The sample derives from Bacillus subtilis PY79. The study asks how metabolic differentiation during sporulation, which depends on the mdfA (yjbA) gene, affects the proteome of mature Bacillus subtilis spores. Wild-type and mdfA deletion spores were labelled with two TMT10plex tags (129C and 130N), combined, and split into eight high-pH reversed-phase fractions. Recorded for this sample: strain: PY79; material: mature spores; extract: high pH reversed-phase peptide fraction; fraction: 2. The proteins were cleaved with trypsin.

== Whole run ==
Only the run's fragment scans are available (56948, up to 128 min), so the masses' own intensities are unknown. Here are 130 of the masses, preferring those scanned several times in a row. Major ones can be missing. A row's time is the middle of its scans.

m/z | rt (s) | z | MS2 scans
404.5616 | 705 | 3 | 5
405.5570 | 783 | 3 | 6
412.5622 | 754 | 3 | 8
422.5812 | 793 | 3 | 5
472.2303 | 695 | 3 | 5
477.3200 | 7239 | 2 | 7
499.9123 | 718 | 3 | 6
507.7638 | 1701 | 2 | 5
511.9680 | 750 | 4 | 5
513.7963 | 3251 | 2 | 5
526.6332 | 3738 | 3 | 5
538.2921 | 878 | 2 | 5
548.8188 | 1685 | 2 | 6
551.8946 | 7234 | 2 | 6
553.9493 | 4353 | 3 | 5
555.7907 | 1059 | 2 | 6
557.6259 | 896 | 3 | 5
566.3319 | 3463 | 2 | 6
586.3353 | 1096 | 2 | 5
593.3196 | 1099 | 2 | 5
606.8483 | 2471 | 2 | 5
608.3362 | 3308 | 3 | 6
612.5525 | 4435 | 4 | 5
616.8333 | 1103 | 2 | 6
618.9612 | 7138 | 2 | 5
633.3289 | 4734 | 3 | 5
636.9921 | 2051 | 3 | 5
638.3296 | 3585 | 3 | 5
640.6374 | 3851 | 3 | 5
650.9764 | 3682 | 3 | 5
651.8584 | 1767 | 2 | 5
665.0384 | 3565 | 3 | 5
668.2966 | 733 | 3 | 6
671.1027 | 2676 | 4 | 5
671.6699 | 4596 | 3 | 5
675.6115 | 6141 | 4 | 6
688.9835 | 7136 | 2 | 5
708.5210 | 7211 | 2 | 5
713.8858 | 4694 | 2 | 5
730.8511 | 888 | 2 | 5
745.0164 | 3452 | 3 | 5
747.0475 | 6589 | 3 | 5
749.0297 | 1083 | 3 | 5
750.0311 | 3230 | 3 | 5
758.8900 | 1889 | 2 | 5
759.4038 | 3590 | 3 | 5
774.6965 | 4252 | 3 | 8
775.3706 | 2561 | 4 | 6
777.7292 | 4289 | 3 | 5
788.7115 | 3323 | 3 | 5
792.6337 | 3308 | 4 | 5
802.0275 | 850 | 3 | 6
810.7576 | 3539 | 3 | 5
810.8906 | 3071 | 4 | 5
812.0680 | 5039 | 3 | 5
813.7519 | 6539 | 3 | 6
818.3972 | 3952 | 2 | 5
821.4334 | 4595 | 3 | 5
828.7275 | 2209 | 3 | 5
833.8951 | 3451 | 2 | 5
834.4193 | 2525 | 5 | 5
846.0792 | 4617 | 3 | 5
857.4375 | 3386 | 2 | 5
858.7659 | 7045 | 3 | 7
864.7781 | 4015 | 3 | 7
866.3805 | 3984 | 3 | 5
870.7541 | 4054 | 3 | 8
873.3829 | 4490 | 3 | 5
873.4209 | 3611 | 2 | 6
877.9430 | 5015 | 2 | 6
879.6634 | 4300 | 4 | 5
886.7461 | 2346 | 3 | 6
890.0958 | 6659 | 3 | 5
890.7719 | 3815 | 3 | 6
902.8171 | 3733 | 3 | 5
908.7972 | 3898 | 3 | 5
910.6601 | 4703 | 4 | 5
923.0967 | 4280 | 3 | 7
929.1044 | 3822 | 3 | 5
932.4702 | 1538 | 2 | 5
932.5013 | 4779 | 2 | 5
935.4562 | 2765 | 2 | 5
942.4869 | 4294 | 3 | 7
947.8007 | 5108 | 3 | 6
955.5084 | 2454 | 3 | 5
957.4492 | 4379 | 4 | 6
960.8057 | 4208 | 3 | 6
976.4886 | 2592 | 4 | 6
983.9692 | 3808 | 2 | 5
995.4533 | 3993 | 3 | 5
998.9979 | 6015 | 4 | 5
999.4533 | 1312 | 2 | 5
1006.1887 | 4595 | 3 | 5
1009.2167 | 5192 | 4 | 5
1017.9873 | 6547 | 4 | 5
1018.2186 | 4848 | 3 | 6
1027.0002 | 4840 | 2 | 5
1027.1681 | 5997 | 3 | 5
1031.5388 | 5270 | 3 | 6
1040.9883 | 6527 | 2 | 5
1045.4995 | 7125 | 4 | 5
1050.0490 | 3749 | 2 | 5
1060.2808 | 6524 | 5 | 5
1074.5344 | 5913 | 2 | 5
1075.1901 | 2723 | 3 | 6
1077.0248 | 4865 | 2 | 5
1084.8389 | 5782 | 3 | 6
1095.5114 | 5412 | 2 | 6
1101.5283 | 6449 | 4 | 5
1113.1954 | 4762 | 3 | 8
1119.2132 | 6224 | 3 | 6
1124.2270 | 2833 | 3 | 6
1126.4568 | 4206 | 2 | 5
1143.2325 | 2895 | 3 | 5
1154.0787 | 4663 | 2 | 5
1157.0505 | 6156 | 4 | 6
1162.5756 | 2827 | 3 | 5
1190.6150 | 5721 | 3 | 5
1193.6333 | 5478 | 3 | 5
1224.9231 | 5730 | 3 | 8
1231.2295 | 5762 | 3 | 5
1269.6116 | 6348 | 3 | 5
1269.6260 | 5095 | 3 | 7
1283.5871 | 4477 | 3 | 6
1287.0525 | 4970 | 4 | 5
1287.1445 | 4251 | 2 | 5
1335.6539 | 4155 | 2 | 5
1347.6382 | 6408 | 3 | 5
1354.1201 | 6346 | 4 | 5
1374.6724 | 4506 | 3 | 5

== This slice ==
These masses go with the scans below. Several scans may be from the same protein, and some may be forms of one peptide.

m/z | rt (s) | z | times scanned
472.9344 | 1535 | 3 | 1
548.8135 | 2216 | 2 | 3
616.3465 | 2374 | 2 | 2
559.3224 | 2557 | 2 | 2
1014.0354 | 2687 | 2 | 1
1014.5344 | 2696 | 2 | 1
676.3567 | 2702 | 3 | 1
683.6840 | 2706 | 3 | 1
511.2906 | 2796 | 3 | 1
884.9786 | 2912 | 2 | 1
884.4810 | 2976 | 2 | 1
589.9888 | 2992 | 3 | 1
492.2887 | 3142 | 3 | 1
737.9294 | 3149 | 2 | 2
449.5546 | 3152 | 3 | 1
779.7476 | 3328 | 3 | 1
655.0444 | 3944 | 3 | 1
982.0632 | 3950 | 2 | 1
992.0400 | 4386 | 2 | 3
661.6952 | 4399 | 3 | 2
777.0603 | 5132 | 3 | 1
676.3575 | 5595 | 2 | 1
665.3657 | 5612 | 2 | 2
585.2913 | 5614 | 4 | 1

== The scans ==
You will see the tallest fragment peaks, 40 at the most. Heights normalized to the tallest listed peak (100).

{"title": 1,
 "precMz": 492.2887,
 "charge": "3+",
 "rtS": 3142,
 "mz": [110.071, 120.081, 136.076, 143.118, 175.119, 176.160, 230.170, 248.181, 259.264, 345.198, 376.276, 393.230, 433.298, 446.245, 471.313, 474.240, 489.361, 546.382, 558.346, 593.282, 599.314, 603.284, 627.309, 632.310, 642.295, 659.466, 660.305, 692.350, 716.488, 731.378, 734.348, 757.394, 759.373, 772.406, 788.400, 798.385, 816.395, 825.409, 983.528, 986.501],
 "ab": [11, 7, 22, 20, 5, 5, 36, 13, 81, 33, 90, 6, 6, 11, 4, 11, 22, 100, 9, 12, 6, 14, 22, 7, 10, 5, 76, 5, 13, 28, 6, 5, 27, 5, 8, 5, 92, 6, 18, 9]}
Fragment assignments:
376.276,y1 +K[TMT6plex]
489.361,y2 +I
546.382,y3 +G
659.466,y4 +I
716.488,y5 +G
345.198,b1 +[TMT6plex]-N[Deamidated]
474.240,b2 +E
603.284,b3 +E
660.305,b4 +G
759.373,b5 +V
816.395,b6 +G
986.501,b8 +IG
642.295,b4-H2O
798.385,b6-H2O
446.245,a2
632.310,a4
731.378,a5
788.400,a6
230.170,tag ion
Top hit: [TMT6plex]-N[Deamidated]EEGVGIGIK[TMT6plex]
Confidence in the match: 0.99

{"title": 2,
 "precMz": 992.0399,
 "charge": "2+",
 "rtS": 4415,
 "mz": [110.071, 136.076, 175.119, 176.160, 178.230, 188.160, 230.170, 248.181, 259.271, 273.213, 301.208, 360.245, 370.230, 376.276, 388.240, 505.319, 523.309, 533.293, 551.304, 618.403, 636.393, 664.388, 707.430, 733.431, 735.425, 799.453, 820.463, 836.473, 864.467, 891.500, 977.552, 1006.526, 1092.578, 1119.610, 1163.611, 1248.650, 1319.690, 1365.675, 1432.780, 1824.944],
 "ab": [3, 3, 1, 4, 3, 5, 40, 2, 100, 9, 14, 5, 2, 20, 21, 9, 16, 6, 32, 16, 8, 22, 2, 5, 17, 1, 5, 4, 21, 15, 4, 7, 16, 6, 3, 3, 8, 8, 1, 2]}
Fragment assignments:
376.276,y1 +K[TMT6plex]
505.319,y2 +E
618.403,y3 +I
733.431,y4 +D
820.463,y5 +S
891.500,y6 +A
1006.526,y7 +D
1119.610,y8 +L
1248.650,y9 +E
1319.690,y10 +A
1432.780,y11 +I
301.208,b1 +[TMT6plex]-A
388.240,b2 +S
551.304,b3 +Y
664.388,b4 +I
735.425,b5 +A
864.467,b6 +E
977.552,b7 +L
1092.578,b8 +D
1163.611,b9 +A
1365.675,b11 +SD
370.230,b2-H2O
533.293,b3-H2O
273.213,a1
360.245,a2
523.309,a3
636.393,a4
707.430,a5
836.473,a6
136.076,imm Y
230.170,tag ion
Top hit: [TMT6plex]-ASYIAELDASDIEK[TMT6plex]
Confidence in the match: 0.99

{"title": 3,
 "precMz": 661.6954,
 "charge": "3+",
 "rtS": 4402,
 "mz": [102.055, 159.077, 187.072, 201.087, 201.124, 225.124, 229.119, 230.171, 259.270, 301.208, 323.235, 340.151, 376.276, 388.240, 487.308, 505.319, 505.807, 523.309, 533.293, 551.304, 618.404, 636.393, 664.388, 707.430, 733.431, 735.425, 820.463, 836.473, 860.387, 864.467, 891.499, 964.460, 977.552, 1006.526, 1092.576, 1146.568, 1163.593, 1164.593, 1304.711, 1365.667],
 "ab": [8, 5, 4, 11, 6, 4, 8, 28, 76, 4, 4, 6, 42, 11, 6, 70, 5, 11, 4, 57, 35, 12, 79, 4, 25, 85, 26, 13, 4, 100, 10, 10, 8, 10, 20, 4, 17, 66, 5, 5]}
The same neutral mass as scan 2, at another charge and at about the same time. Recurring here: scan 2's b11, y1, y2, y3, y4, y5, y6 and y7.
Fragment assignments:
376.276,y1 +K[TMT6plex]
505.319,y2 +E
618.404,y3 +I
733.431,y4 +D
820.463,y5 +S
891.499,y6 +A
1006.526,y7 +D
301.208,b1 +[TMT6plex]-A
388.240,b2 +S
551.304,b3 +Y
664.388,b4 +I
735.425,b5 +A
864.467,b6 +E
977.552,b7 +L
1092.576,b8 +D
1365.667,b11 +ASD
487.308,y2-H2O
533.293,b3-H2O
523.309,a3
636.393,a4
707.430,a5
836.473,a6
159.077,internal-AS
187.072,internal-DA
201.087,internal-AE
201.124,internal-LD-CO
229.119,internal-LD
102.055,imm E
230.171,tag ion
Top hit: [TMT6plex]-ASYIAELDASDIEK[TMT6plex]
Confidence in the match: 0.99

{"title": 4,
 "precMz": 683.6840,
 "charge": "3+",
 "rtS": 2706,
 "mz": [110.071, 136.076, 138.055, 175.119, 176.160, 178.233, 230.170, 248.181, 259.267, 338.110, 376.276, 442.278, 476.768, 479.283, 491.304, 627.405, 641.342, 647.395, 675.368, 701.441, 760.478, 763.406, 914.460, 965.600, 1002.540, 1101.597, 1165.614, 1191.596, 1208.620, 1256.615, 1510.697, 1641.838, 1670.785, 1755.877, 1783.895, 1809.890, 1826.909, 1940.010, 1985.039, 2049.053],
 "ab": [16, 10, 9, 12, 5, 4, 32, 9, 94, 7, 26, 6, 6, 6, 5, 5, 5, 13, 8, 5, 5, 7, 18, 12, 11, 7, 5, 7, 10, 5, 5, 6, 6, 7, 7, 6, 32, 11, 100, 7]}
Fragment assignments:
376.276,y1 +K[TMT6plex]
701.441,y4 +PEV
1165.614,y9-NH3
1641.838,y14-CH4SO
1510.697,b13-CH4SO
479.283,a2
136.076,imm Y
230.170,tag ion
Top hit: [TMT6plex]-NYAM[Oxidation]AATEAGTPEVK[TMT6plex], carrying a sodium ion in place of a proton (+21.982 Da) at an undetermined site
Confidence in the match: 0.40
Other possibilities: [TMT6plex]-TSHMDIGRGTGC[Carbamidomethyl]GNK[TMT6plex], 0.20
Different peptides fit this precursor.

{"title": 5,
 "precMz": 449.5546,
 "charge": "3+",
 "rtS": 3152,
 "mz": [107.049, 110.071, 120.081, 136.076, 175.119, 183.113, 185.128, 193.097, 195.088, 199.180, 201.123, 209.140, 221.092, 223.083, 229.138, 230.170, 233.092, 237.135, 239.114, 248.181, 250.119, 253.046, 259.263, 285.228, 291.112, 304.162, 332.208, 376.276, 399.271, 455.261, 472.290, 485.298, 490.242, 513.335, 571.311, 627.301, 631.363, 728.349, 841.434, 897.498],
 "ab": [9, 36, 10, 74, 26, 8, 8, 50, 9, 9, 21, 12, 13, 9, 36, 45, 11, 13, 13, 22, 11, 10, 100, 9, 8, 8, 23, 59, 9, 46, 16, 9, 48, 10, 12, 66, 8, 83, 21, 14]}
Fragment assignments: nothing assigned
Top hit: no reliable match

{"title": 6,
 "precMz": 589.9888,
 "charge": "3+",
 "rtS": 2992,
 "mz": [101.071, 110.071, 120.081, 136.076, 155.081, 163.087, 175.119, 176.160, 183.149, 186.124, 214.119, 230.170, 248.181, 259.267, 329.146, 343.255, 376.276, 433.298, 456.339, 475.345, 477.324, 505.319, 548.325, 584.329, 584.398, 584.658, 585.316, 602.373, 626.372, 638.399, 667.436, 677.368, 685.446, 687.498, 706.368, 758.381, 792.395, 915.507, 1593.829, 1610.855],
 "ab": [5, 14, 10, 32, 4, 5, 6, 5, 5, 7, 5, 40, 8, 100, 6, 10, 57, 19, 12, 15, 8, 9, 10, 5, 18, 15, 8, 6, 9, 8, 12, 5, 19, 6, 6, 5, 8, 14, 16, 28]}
Fragment assignments:
376.276,y1 +K[TMT6plex]
433.298,y2 +G
548.325,y3 +N[Deamidated]
677.368,y4 +E
792.395,y5 +D
343.255,b1 +[TMT6plex]-I
456.339,b2 +I
584.398,b3 +Q
685.446,b4 +T
667.436,b4-H2O
101.071,imm Q
136.076,imm Y
230.170,tag ion
Top hit: [TMT6plex]-IIQTYQDEN[Deamidated]GK[TMT6plex]
Confidence in the match: 0.99

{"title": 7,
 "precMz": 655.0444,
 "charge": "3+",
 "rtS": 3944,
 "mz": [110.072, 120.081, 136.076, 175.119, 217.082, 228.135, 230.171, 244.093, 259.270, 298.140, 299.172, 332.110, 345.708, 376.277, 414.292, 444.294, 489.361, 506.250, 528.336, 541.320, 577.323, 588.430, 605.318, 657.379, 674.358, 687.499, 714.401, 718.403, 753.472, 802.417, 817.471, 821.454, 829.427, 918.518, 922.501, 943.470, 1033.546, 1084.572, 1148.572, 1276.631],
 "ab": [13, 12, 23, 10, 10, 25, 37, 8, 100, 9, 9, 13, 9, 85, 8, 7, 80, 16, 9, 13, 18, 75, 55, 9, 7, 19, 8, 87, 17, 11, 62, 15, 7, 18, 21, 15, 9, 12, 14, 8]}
Fragment assignments:
376.277,y1 +K[TMT6plex]
489.361,y2 +I
588.430,y3 +V
687.499,y4 +V
506.250,b2 +[TMT6plex]-EM[Oxidation]
605.318,b3 +V
718.403,b4 +I
817.471,b5 +V
918.518,b6 +T
1033.546,b7 +D
1148.572,b8 +D
1276.631,b9 +Q
541.320,b3-CH4SO
753.472,b5-CH4SO
1084.572,b8-CH4SO
577.323,a3
217.082,internal-TD
228.135,internal-QV
244.093,internal-DQ
332.110,internal-TDD
230.171,tag ion
Top hit: [TMT6plex]-EM[Oxidation]VIVTDDQVVIK[TMT6plex]
Confidence in the match: 0.99
Apparently also in the isolation window: [TMT6plex]-AINEDGNVTTFEAVVR [z=3] - y1 175.119, b2 414.292, y4 444.294, b3 528.336, b4 657.379, y7 821.454, b6 829.427, y8 922.501, b7 943.470

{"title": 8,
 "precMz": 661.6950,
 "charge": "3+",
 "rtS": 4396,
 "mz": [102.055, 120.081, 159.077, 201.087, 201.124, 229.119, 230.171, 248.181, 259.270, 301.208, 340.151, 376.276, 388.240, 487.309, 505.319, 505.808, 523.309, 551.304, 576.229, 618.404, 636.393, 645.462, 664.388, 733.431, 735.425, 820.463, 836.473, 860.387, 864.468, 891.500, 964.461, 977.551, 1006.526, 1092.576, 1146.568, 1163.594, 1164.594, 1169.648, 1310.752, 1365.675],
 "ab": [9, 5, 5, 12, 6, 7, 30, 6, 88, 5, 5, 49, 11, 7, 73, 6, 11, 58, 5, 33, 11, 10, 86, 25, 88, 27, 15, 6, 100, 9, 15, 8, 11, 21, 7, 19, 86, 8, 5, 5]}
The same precursor as scan 3 and at about the same time. The peaks in common include that scan's b11, y1, y2, y3, y4, y5, y6 and y7.
Fragment assignments:
376.276,y1 +K[TMT6plex]
505.319,y2 +E
618.404,y3 +I
733.431,y4 +D
820.463,y5 +S
891.500,y6 +A
1006.526,y7 +D
301.208,b1 +[TMT6plex]-A
388.240,b2 +S
551.304,b3 +Y
664.388,b4 +I
735.425,b5 +A
864.468,b6 +E
977.551,b7 +L
1092.576,b8 +D
1365.675,b11 +ASD
487.309,y2-H2O
523.309,a3
636.393,a4
836.473,a6
159.077,internal-AS
201.087,internal-AE
201.124,internal-LD-CO
229.119,internal-LD
102.055,imm E
230.171,tag ion
Top hit: [TMT6plex]-ASYIAELDASDIEK[TMT6plex]
Confidence in the match: 0.99

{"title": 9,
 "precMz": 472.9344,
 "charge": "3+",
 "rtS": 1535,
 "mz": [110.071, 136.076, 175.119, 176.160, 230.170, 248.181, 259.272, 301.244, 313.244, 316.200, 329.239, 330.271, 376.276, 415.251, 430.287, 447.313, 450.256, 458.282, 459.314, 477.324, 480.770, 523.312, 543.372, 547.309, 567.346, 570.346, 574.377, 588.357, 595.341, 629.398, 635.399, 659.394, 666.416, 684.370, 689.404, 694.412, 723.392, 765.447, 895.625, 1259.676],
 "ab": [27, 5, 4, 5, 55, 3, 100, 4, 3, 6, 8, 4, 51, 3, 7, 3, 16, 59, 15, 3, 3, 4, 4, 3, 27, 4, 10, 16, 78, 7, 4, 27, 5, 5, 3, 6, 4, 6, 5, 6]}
Fragment assignments:
376.276,y1 +K[TMT6plex]
523.312,y2 +M[Oxidation]
723.392,y4 +AE
329.239,b1 +[TMT6plex]-V
458.282,b2 +E
595.341,b3 +H
694.412,b4 +V
765.447,b5 +A
459.314,y2-CH4SO
588.357,y3-CH4SO
659.394,y4-CH4SO
301.244,a1
430.287,a2
567.346,a3
666.416,a4
110.071,imm H
230.170,tag ion
Top hit: [TMT6plex]-VEHVAEM[Oxidation]K[TMT6plex]
Confidence in the match: 0.99

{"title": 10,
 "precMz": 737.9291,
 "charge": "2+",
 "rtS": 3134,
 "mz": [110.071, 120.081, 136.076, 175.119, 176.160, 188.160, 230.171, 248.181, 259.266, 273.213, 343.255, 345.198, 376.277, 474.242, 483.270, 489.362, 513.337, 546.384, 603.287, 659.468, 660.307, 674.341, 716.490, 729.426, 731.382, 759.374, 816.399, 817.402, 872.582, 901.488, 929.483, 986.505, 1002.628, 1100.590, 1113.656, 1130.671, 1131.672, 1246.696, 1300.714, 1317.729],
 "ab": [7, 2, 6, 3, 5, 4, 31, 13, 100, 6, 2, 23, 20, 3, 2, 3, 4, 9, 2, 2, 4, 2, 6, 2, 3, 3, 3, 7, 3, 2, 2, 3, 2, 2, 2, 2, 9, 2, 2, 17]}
Same neutral mass as scan 1, at another charge and at about the same time. The peaks in common include scan 1's b5, b6, b8, y1, y2, y3, y4 and y5.
Fragment assignments:
376.277,y1 +K[TMT6plex]
489.362,y2 +I
546.384,y3 +G
659.468,y4 +I
716.490,y5 +G
872.582,y7 +GV
1130.671,y9 +EE
345.198,b1 +[TMT6plex]-N[Deamidated]
474.242,b2 +E
603.287,b3 +E
660.307,b4 +G
759.374,b5 +V
816.399,b6 +G
929.483,b7 +I
986.505,b8 +G
731.382,a5
901.488,a7
729.426,precursor-NH3 2+
230.171,tag ion
Top hit: [TMT6plex]-N[Deamidated]EEGVGIGIK[TMT6plex]
Confidence in the match: 0.99

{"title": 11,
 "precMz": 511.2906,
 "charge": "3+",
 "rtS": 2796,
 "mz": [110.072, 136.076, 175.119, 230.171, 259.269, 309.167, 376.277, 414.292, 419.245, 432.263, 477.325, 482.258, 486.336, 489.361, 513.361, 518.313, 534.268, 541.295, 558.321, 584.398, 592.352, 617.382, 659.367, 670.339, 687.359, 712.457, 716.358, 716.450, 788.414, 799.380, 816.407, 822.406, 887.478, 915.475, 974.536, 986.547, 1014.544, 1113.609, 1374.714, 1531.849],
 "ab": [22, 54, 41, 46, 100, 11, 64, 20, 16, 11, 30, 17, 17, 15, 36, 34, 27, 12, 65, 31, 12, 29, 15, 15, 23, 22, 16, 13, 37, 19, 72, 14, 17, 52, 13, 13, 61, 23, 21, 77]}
Fragment assignments:
175.119,y1 +R
419.245,y3 +MI
518.313,y4 +V
617.382,y5 +V
716.450,y6 +V
974.536,y8 +EE
558.321,b3 +[TMT6plex]-RGD
687.359,b4 +E
816.407,b5 +E
915.475,b6 +V
1014.544,b7 +V
1113.609,b8 +V
541.295,b3-NH3
670.339,b4-NH3
799.380,b5-NH3
659.367,a4
788.414,a5
887.478,a6
986.547,a7
1531.849,precursor
230.171,tag ion
Top hit: [TMT6plex]-RGDEEVVVMIR
Confidence in the match: 0.90

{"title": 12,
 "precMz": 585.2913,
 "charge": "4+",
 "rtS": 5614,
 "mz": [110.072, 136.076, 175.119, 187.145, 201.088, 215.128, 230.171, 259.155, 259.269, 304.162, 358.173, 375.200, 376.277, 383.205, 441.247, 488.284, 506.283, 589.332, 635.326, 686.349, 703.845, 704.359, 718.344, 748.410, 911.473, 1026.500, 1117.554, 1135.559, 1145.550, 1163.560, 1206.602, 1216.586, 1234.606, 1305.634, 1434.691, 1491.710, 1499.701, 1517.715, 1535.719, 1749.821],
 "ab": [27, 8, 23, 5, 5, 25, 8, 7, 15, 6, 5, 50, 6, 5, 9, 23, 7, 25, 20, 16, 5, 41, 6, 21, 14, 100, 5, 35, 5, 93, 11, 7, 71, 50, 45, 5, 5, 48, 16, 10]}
Fragment assignments:
175.119,y1 +R
304.162,y2 +E
375.200,y3 +A
488.284,y4 +I
589.332,y5 +T
704.359,y6 +D
506.283,b2 +[TMT6plex]-FE
635.326,b3 +E
748.410,b4 +L
911.473,b5 +Y
1026.500,b6 +D
1163.560,b7 +H
1234.606,b8 +A
1305.634,b9 +A
1535.719,b11 +ET
1749.821,b13 +VD
358.173,y3-NH3
686.349,y6-H2O
1145.550,b7-H2O
1216.586,b8-H2O
1517.715,b11-H2O
1135.559,a7
1206.602,a8
201.088,internal-AE
110.072,imm H
136.076,imm Y
230.171,tag ion
Top hit: [TMT6plex]-FEELYDHAAETVDTIAER
Confidence in the match: 0.99

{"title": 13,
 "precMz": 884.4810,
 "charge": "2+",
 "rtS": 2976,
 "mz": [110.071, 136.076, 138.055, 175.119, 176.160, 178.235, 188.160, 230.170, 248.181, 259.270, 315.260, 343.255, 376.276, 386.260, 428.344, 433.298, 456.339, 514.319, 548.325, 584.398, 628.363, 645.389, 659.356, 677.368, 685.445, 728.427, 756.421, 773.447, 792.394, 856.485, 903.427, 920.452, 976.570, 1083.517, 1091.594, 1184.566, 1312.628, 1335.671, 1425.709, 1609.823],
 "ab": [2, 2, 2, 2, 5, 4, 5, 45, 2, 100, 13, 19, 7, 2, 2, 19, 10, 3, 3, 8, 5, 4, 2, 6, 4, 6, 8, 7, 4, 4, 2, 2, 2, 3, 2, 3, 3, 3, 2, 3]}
Same neutral mass as scan 6, at another charge and at about the same time. Recurring here: scan 6's b2, b3, b4, y1, y2, y3, y4 and y5.
Fragment assignments:
376.276,y1 +K[TMT6plex]
433.298,y2 +G
548.325,y3 +N[Deamidated]
677.368,y4 +E
792.394,y5 +D
920.452,y6 +Q
1083.517,y7 +Y
1184.566,y8 +T
1312.628,y9 +Q
1425.709,y10 +I
343.255,b1 +[TMT6plex]-I
456.339,b2 +I
584.398,b3 +Q
685.445,b4 +T
976.570,b6 +YQ
1091.594,b7 +D
1335.671,b9 +EN[Deamidated]
659.356,y4-H2O
903.427,y6-NH3
315.260,a1
428.344,a2
136.076,imm Y
230.170,tag ion
Top hit: [TMT6plex]-IIQTYQDEN[Deamidated]GK[TMT6plex]
Confidence in the match: 0.99

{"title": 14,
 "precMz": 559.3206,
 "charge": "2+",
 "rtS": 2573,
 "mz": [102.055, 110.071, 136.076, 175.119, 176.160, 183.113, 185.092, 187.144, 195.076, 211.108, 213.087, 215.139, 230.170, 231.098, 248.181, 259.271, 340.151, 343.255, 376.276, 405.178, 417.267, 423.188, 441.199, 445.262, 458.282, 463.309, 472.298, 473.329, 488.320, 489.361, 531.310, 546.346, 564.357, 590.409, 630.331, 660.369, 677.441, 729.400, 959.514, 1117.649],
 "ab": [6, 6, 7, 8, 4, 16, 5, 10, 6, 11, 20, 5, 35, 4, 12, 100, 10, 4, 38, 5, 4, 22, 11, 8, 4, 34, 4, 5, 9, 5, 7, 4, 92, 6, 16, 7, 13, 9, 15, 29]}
Fragment assignments:
175.119,y1 +R
488.320,y4 +VIT
660.369,y6 +GD
343.255,b1 +[TMT6plex]-L
458.282,b2 +D
630.331,b4 +GD
729.400,b5 +V
1117.649,precursor
230.170,tag ion
Top hit: [TMT6plex]-LDGDVITR
Confidence in the match: 0.70

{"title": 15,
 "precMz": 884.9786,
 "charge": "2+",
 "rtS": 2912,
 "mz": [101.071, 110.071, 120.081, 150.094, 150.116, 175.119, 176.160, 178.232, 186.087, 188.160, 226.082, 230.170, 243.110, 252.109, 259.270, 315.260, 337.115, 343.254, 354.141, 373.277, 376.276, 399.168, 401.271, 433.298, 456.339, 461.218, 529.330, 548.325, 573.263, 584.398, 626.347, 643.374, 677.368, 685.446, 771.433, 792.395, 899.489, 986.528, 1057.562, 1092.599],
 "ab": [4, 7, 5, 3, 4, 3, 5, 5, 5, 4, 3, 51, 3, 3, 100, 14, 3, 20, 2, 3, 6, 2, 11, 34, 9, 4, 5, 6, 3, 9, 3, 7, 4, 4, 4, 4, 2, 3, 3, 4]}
Fragment assignments:
376.276,y1 +K[TMT6plex]
433.298,y2 +G
548.325,y3 +N[Deamidated]
677.368,y4 +E
792.395,y5 +D
343.254,b1 +[TMT6plex]-I
456.339,b2 +I
584.398,b3 +Q
685.446,b4 +T
315.260,a1
101.071,imm Q
230.170,tag ion
Top hit: [TMT6plex]-IIQTYQDEN[Deamidated]GK[TMT6plex] isolated at M+1
Confidence in the match: 0.85

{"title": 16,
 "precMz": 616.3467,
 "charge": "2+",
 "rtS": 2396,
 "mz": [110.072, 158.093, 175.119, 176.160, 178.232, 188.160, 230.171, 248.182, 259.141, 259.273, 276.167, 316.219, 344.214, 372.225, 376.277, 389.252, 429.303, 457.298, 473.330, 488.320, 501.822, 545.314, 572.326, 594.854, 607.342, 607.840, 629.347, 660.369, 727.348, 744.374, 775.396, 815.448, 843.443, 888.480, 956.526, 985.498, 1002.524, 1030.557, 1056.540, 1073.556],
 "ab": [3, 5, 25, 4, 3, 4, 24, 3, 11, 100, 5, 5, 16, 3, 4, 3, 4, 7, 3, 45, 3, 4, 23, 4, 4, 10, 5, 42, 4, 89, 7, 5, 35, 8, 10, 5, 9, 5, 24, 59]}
Fragment assignments:
175.119,y1 +R
276.167,y2 +T
389.252,y3 +I
488.320,y4 +V
660.369,y6 +GD
775.396,y7 +D
888.480,y8 +L
344.214,b1 +[TMT6plex]-N
457.298,b2 +L
572.326,b3 +D
629.347,b4 +G
744.374,b5 +D
843.443,b6 +V
956.526,b7 +I
158.093,y1-NH3
259.141,y2-NH3
372.225,y3-NH3
727.348,b5-NH3
316.219,a1
429.303,a2
815.448,a6
607.342,precursor-H2O 2+
230.171,tag ion
Top hit: [TMT6plex]-NLDGDVITR
Confidence in the match: 0.99

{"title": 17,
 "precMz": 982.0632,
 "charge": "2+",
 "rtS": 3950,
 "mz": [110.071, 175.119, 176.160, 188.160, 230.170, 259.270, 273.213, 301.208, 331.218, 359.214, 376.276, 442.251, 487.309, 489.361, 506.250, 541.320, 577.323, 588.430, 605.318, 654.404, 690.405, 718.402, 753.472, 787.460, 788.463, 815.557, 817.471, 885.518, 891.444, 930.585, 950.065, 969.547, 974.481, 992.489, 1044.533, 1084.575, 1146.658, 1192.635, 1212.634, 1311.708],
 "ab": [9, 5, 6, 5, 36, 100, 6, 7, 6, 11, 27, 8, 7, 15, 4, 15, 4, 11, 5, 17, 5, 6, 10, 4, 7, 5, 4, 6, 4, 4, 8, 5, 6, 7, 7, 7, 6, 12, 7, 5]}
Same neutral mass as scan 7, in a different charge state and at about the same time. Shared peaks include that scan's b2, b3, b4, b5, y1, y2 and y3.
Fragment assignments:
376.276,y1 +K[TMT6plex]
489.361,y2 +I
588.430,y3 +V
815.557,y5 +QV
930.585,y6 +D
1146.658,y8 +TD
359.214,b1 +[TMT6plex]-E
506.250,b2 +M[Oxidation]
605.318,b3 +V
718.402,b4 +I
817.471,b5 +V
442.251,b2-CH4SO
541.320,b3-CH4SO
654.404,b4-CH4SO
753.472,b5-CH4SO
969.547,b7-CH4SO
1084.575,b8-CH4SO
1212.634,b9-CH4SO
1311.708,b10-CH4SO
331.218,a1
577.323,a3
690.405,a4
950.065,precursor-CH4SO 2+
230.170,tag ion
Top hit: [TMT6plex]-EM[Oxidation]VIVTDDQVVIK[TMT6plex]
Confidence in the match: 0.99

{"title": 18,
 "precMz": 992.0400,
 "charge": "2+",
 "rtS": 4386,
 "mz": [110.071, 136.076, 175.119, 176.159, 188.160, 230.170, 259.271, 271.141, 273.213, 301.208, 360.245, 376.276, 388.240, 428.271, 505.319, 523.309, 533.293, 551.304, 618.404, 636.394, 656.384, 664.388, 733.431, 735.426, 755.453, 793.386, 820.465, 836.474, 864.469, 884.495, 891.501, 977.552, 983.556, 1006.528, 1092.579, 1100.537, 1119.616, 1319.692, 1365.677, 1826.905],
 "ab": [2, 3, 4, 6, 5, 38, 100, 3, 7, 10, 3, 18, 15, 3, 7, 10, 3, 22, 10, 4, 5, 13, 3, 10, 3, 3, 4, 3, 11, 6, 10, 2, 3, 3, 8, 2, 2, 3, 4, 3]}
Same precursor as scan 2 and at about the same time. The peaks in common include scan 2's y2, y3, y4, y5, y6, y7, y8 and y10.
Fragment assignments:
376.276,y1 +K[TMT6plex]
505.319,y2 +E
618.404,y3 +I
733.431,y4 +D
820.465,y5 +S
891.501,y6 +A
1006.528,y7 +D
1119.616,y8 +L
1319.692,y10 +AE
301.208,b1 +[TMT6plex]-A
388.240,b2 +S
551.304,b3 +Y
664.388,b4 +I
735.426,b5 +A
864.469,b6 +E
977.552,b7 +L
1092.579,b8 +D
1365.677,b11 +ASD
533.293,b3-H2O
273.213,a1
360.245,a2
523.309,a3
636.394,a4
836.474,a6
136.076,imm Y
230.170,tag ion
Top hit: [TMT6plex]-ASYIAELDASDIEK[TMT6plex]
Confidence in the match: 0.99

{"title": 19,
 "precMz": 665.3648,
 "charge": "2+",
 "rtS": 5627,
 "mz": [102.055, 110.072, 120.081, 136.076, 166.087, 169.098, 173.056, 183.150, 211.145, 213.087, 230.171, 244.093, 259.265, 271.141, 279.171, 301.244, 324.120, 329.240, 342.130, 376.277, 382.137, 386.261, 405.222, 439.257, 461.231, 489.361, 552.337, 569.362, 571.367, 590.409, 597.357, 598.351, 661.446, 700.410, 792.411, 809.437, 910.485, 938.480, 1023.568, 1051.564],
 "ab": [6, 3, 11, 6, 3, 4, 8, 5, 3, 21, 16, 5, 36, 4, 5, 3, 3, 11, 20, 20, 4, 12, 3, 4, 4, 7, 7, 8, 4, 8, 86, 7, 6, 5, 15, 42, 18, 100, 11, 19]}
Fragment assignments:
166.087,y1 +F
279.171,y2 +L
329.240,b1 +[TMT6plex]-V
386.261,b2 +G
597.357,b4 +PN
809.437,b6 +PD
938.480,b7 +E
1051.564,b8 +L
792.411,b6-NH3
301.244,a1
569.362,a4
910.485,a7
1023.568,a8
213.087,internal-PD
324.120,internal-PDE-H2O
342.130,internal-PDE
102.055,imm E
120.081,imm F
230.171,tag ion
Top hit: [TMT6plex]-VGPNPDELLF
Confidence in the match: 0.99

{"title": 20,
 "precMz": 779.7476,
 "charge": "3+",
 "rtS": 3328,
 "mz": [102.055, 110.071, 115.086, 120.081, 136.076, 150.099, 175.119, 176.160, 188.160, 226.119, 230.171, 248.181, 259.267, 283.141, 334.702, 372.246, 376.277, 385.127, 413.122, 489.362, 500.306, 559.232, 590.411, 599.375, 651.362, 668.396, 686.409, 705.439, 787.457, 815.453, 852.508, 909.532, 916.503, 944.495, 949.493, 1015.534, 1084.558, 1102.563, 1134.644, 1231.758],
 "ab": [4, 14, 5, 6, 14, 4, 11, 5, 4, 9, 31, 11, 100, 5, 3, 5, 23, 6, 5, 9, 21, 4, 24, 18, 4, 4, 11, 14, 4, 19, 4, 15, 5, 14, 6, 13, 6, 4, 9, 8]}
Fragment assignments:
376.277,y1 +K[TMT6plex]
489.362,y2 +L
590.411,y3 +T
705.439,y4 +N[Deamidated]
852.508,y5 +F
909.532,y6 +G
1134.644,y8 +PQ
372.246,b2 +[TMT6plex]-AA
500.306,b3 +Q
599.375,b4 +V
686.409,b5 +S
815.453,b6 +E
944.495,b7 +E
1015.534,b8 +A
1102.563,b9 +S
668.396,b5-H2O
1084.558,b9-H2O
787.457,a6
916.503,a7
226.119,internal-PQ
283.141,internal-PQG
102.055,imm E
120.081,imm F
230.171,tag ion
Top hit: [TMT6plex]-AAQVSEEASTPQGFN[Deamidated]TLK[TMT6plex]
Confidence in the match: 0.99

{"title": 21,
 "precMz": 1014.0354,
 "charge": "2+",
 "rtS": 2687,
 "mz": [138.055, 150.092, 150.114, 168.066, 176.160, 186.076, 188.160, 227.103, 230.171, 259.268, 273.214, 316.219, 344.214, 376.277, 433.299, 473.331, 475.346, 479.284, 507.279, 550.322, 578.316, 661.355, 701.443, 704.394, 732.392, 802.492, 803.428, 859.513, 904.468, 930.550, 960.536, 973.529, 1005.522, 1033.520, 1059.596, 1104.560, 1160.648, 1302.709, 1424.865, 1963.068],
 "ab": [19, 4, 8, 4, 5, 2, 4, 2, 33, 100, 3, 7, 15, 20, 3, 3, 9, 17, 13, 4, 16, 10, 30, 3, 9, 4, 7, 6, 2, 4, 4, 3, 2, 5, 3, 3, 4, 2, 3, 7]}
Fragment assignments:
376.277,y1 +K[TMT6plex]
475.346,y2 +V
701.443,y4 +PE
802.492,y5 +T
859.513,y6 +G
930.550,y7 +A
1059.596,y8 +E
1160.648,y9 +T
1302.709,y11 +AA
344.214,b1 +[TMT6plex]-N
507.279,b2 +Y
578.316,b3 +A
661.355,b4-CH4SO
732.392,b5-CH4SO
803.428,b6-CH4SO
1033.520,b8-CH4SO
1104.560,b9-CH4SO
316.219,a1
479.284,a2
550.322,a3
1005.522,precursor-NH3 2+
230.171,tag ion
Top hit: [TMT6plex]-NYAM[Oxidation]AATEAGTPEVK[TMT6plex]
Confidence in the match: 0.90

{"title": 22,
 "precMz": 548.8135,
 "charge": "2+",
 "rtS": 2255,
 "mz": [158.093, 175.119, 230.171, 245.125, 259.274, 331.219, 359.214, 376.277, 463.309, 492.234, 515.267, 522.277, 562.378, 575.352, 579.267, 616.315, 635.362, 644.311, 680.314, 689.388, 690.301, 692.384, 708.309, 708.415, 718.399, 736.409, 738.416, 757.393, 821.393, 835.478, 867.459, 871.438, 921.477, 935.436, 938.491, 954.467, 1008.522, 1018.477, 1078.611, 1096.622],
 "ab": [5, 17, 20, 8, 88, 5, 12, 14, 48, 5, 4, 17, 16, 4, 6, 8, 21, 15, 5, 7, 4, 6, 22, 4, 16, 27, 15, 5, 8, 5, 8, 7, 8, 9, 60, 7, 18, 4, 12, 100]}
Fragment assignments:
175.119,y1 +R
575.352,y5
738.416,y6 +Y
359.214,b1 +[TMT6plex]-E
522.277,b2 +Y
635.362,b3 +L
736.409,b4 +T
835.478,b5 +V
158.093,y1-NH3
245.125,y2-NH3
718.399,b4-H2O
331.219,a1
708.415,a4
1096.622,precursor
230.171,tag ion
Top hit: [TMT6plex]-EYLTVSR
Confidence in the match: 0.99
Apparently also in the isolation window: [TMT6plex]-DM[Oxidation]SELNM[Oxidation]VSK[TMT6plex] [z=3] - y1 376.277, y2 463.309, b2 492.234, y3 562.378, b3 579.267, b4 708.309, b5 821.393, b6 935.436

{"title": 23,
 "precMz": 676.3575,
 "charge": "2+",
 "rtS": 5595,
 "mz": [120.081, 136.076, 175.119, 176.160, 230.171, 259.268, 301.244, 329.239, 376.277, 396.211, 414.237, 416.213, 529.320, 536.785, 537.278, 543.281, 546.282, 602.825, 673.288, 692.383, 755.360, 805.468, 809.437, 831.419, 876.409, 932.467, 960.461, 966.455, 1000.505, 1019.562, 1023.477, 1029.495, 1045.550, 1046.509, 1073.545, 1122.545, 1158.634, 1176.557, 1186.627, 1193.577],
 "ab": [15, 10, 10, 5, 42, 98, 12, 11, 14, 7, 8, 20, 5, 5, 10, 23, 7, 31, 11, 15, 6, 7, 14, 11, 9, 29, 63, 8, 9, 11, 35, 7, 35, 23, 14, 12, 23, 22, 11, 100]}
Relative to scan 19, the neutral mass is about 21.99 Da heavier. The peaks in common include that scan's b1 and b6. Shifted by that mass: scan 19's b7 to 960.461, b8 to 1073.545.
Fragment assignments:
543.281,y4
755.360,y6 +PD
966.455,y8 +PN
1023.477,y9 +G
329.239,b1 +[TMT6plex]-V
809.437,b6
960.461,b7 +E[Cation:Na]
1073.545,b8 +L
1186.627,b9 +L
301.244,a1
932.467,a7
1045.550,a8
1158.634,a9
120.081,imm F
230.171,tag ion
Top hit: [TMT6plex]-VGPNPDELLF, carrying a sodium ion in place of a proton (+21.982 Da) at an undetermined site
Confidence in the match: 0.90

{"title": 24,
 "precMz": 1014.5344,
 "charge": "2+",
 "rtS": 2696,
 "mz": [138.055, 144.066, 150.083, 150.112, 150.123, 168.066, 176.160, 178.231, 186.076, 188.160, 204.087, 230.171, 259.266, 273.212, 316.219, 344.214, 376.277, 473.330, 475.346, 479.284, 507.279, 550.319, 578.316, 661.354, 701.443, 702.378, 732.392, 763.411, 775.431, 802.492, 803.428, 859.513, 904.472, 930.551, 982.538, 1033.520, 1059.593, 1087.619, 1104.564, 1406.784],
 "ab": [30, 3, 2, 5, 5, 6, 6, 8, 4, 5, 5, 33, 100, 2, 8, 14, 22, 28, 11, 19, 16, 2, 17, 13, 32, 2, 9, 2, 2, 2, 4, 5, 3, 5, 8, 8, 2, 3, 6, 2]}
Fragment assignments:
376.277,y1 +K[TMT6plex]
475.346,y2 +V
701.443,y4 +PE
802.492,y5 +T
859.513,y6 +G
930.551,y7 +A
1059.593,y8 +E
344.214,b1 +[TMT6plex]-N
507.279,b2 +Y
578.316,b3 +A
661.354,b4-CH4SO
732.392,b5-CH4SO
803.428,b6-CH4SO
904.472,b7-CH4SO
1033.520,b8-CH4SO
1104.564,b9-CH4SO
316.219,a1
479.284,a2
550.319,a3
230.171,tag ion
Top hit: [TMT6plex]-NYAM[Oxidation]AATEAGTPEVK[TMT6plex] isolated at M+1
Confidence in the match: 0.99

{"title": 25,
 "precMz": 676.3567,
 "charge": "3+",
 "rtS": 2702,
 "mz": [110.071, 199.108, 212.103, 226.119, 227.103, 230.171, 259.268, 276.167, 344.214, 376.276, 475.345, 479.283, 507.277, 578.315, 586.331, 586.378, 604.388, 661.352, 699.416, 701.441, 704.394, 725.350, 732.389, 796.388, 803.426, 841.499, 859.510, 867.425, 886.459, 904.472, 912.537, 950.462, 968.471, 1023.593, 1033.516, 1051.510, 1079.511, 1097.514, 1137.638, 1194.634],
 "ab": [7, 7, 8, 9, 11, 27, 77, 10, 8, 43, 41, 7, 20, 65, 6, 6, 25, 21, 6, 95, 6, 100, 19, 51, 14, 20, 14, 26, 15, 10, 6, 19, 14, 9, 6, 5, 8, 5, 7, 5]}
Same neutral mass as scan 21, in a different charge state and at about the same time. The peaks in common include scan 21's b1, b2, b3, y1, y2, y4 and y6.
Fragment assignments:
376.276,y1 +K[TMT6plex]
475.345,y2 +V
604.388,y3 +E
701.441,y4 +P
859.510,y6 +GT
344.214,b1 +[TMT6plex]-N
507.277,b2 +Y
578.315,b3 +A
725.350,b4 +M[Oxidation]
796.388,b5 +A
867.425,b6 +A
968.471,b7 +T
1097.514,b8 +E
586.378,y3-H2O
841.499,y6-H2O
912.537,y7-H2O
661.352,b4-CH4SO
732.389,b5-CH4SO
803.426,b6-CH4SO
904.472,b7-CH4SO
950.462,b7-H2O
1033.516,b8-CH4SO
1079.511,b8-H2O
479.283,a2
199.108,internal-TP
227.103,internal-PE
230.171,tag ion
Top hit: [TMT6plex]-NYAM[Oxidation]AATEAGTPEVK[TMT6plex]
Confidence in the match: 0.99

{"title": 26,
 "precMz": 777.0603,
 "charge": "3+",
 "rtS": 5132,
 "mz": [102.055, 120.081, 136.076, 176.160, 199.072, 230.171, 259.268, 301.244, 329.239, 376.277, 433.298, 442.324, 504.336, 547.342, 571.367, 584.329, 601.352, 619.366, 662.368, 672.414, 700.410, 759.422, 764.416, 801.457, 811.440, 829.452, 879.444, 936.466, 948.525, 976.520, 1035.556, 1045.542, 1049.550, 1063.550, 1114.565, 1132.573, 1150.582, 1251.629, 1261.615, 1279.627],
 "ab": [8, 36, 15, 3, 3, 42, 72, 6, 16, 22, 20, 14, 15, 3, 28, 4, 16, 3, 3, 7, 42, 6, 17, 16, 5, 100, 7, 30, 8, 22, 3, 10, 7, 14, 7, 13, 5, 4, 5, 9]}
Fragment assignments: nothing assigned
Top hit: no peptide assigned

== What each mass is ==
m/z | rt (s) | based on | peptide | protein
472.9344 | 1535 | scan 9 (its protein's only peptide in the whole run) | [TMT6plex]-VEHVAEM[Oxidation]K[TMT6plex] | thrB (rests on one peptide)
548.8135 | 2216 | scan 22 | [TMT6plex]-EYLTVSR | glmS
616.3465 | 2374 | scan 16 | [TMT6plex]-NLDGDVITR | glmS
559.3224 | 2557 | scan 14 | [TMT6plex]-LDGDVITR (uncertain) | glmS, if the peptide is right
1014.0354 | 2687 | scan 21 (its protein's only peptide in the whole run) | [TMT6plex]-NYAM[Oxidation]AATEAGTPEVK[TMT6plex] | yraD (rests on one peptide)
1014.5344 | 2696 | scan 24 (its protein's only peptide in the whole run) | [TMT6plex]-NYAM[Oxidation]AATEAGTPEVK[TMT6plex] isolated at M+1 | yraD (rests on one peptide)
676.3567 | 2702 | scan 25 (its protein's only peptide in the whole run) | [TMT6plex]-NYAM[Oxidation]AATEAGTPEVK[TMT6plex] | yraD (rests on one peptide)
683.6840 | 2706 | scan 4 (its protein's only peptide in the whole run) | [TMT6plex]-NYAM[Oxidation]AATEAGTPEVK[TMT6plex], carrying a sodium ion in place of a proton (+21.982 Da) at an undetermined site (only a guess) | yraD, if the peptide is right (rests on one peptide)
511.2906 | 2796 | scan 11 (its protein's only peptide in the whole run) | [TMT6plex]-RGDEEVVVMIR | hmoA (rests on one peptide)
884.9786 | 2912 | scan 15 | [TMT6plex]-IIQTYQDEN[Deamidated]GK[TMT6plex] isolated at M+1 | glmS
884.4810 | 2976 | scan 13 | [TMT6plex]-IIQTYQDEN[Deamidated]GK[TMT6plex] | glmS
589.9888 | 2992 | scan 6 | [TMT6plex]-IIQTYQDEN[Deamidated]GK[TMT6plex] | glmS
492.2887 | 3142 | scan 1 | [TMT6plex]-N[Deamidated]EEGVGIGIK[TMT6plex] | yvgN
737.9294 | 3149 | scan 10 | [TMT6plex]-N[Deamidated]EEGVGIGIK[TMT6plex] | yvgN
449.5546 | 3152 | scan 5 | unassigned | -
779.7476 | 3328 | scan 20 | [TMT6plex]-AAQVSEEASTPQGFN[Deamidated]TLK[TMT6plex] | yugI
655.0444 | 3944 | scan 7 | [TMT6plex]-EM[Oxidation]VIVTDDQVVIK[TMT6plex] | glmS
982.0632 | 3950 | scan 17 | [TMT6plex]-EM[Oxidation]VIVTDDQVVIK[TMT6plex] | glmS
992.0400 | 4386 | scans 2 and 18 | [TMT6plex]-ASYIAELDASDIEK[TMT6plex] | glmS
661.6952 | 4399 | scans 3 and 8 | [TMT6plex]-ASYIAELDASDIEK[TMT6plex] | glmS
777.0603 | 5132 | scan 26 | unassigned | -
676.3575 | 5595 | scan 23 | [TMT6plex]-VGPNPDELLF and a sodium ion in place of a proton (+21.982 Da), position not fixed by the fragments | yvgN
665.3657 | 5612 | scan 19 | [TMT6plex]-VGPNPDELLF | yvgN
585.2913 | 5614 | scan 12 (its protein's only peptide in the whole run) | [TMT6plex]-FEELYDHAAETVDTIAER | mrgA (rests on one peptide)

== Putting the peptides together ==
- Scans 1, 10, 19 and 23: 2 peptides of Glyoxal reductase (yvgN, O32210). These scans cover residues 56-65 and 267-276 of its 276 residues.
- Scans 2, 3, 6, 7, 8, 13, 15, 16, 17, 18 and 22: 5 peptides of Glutamine--fructose-6-phosphate aminotransferase [isomerizing] (glmS, P0CI73). These scans cover residues 210-245, 266-276 and 455-461 of its 600 residues. Scan 14 may belong here too.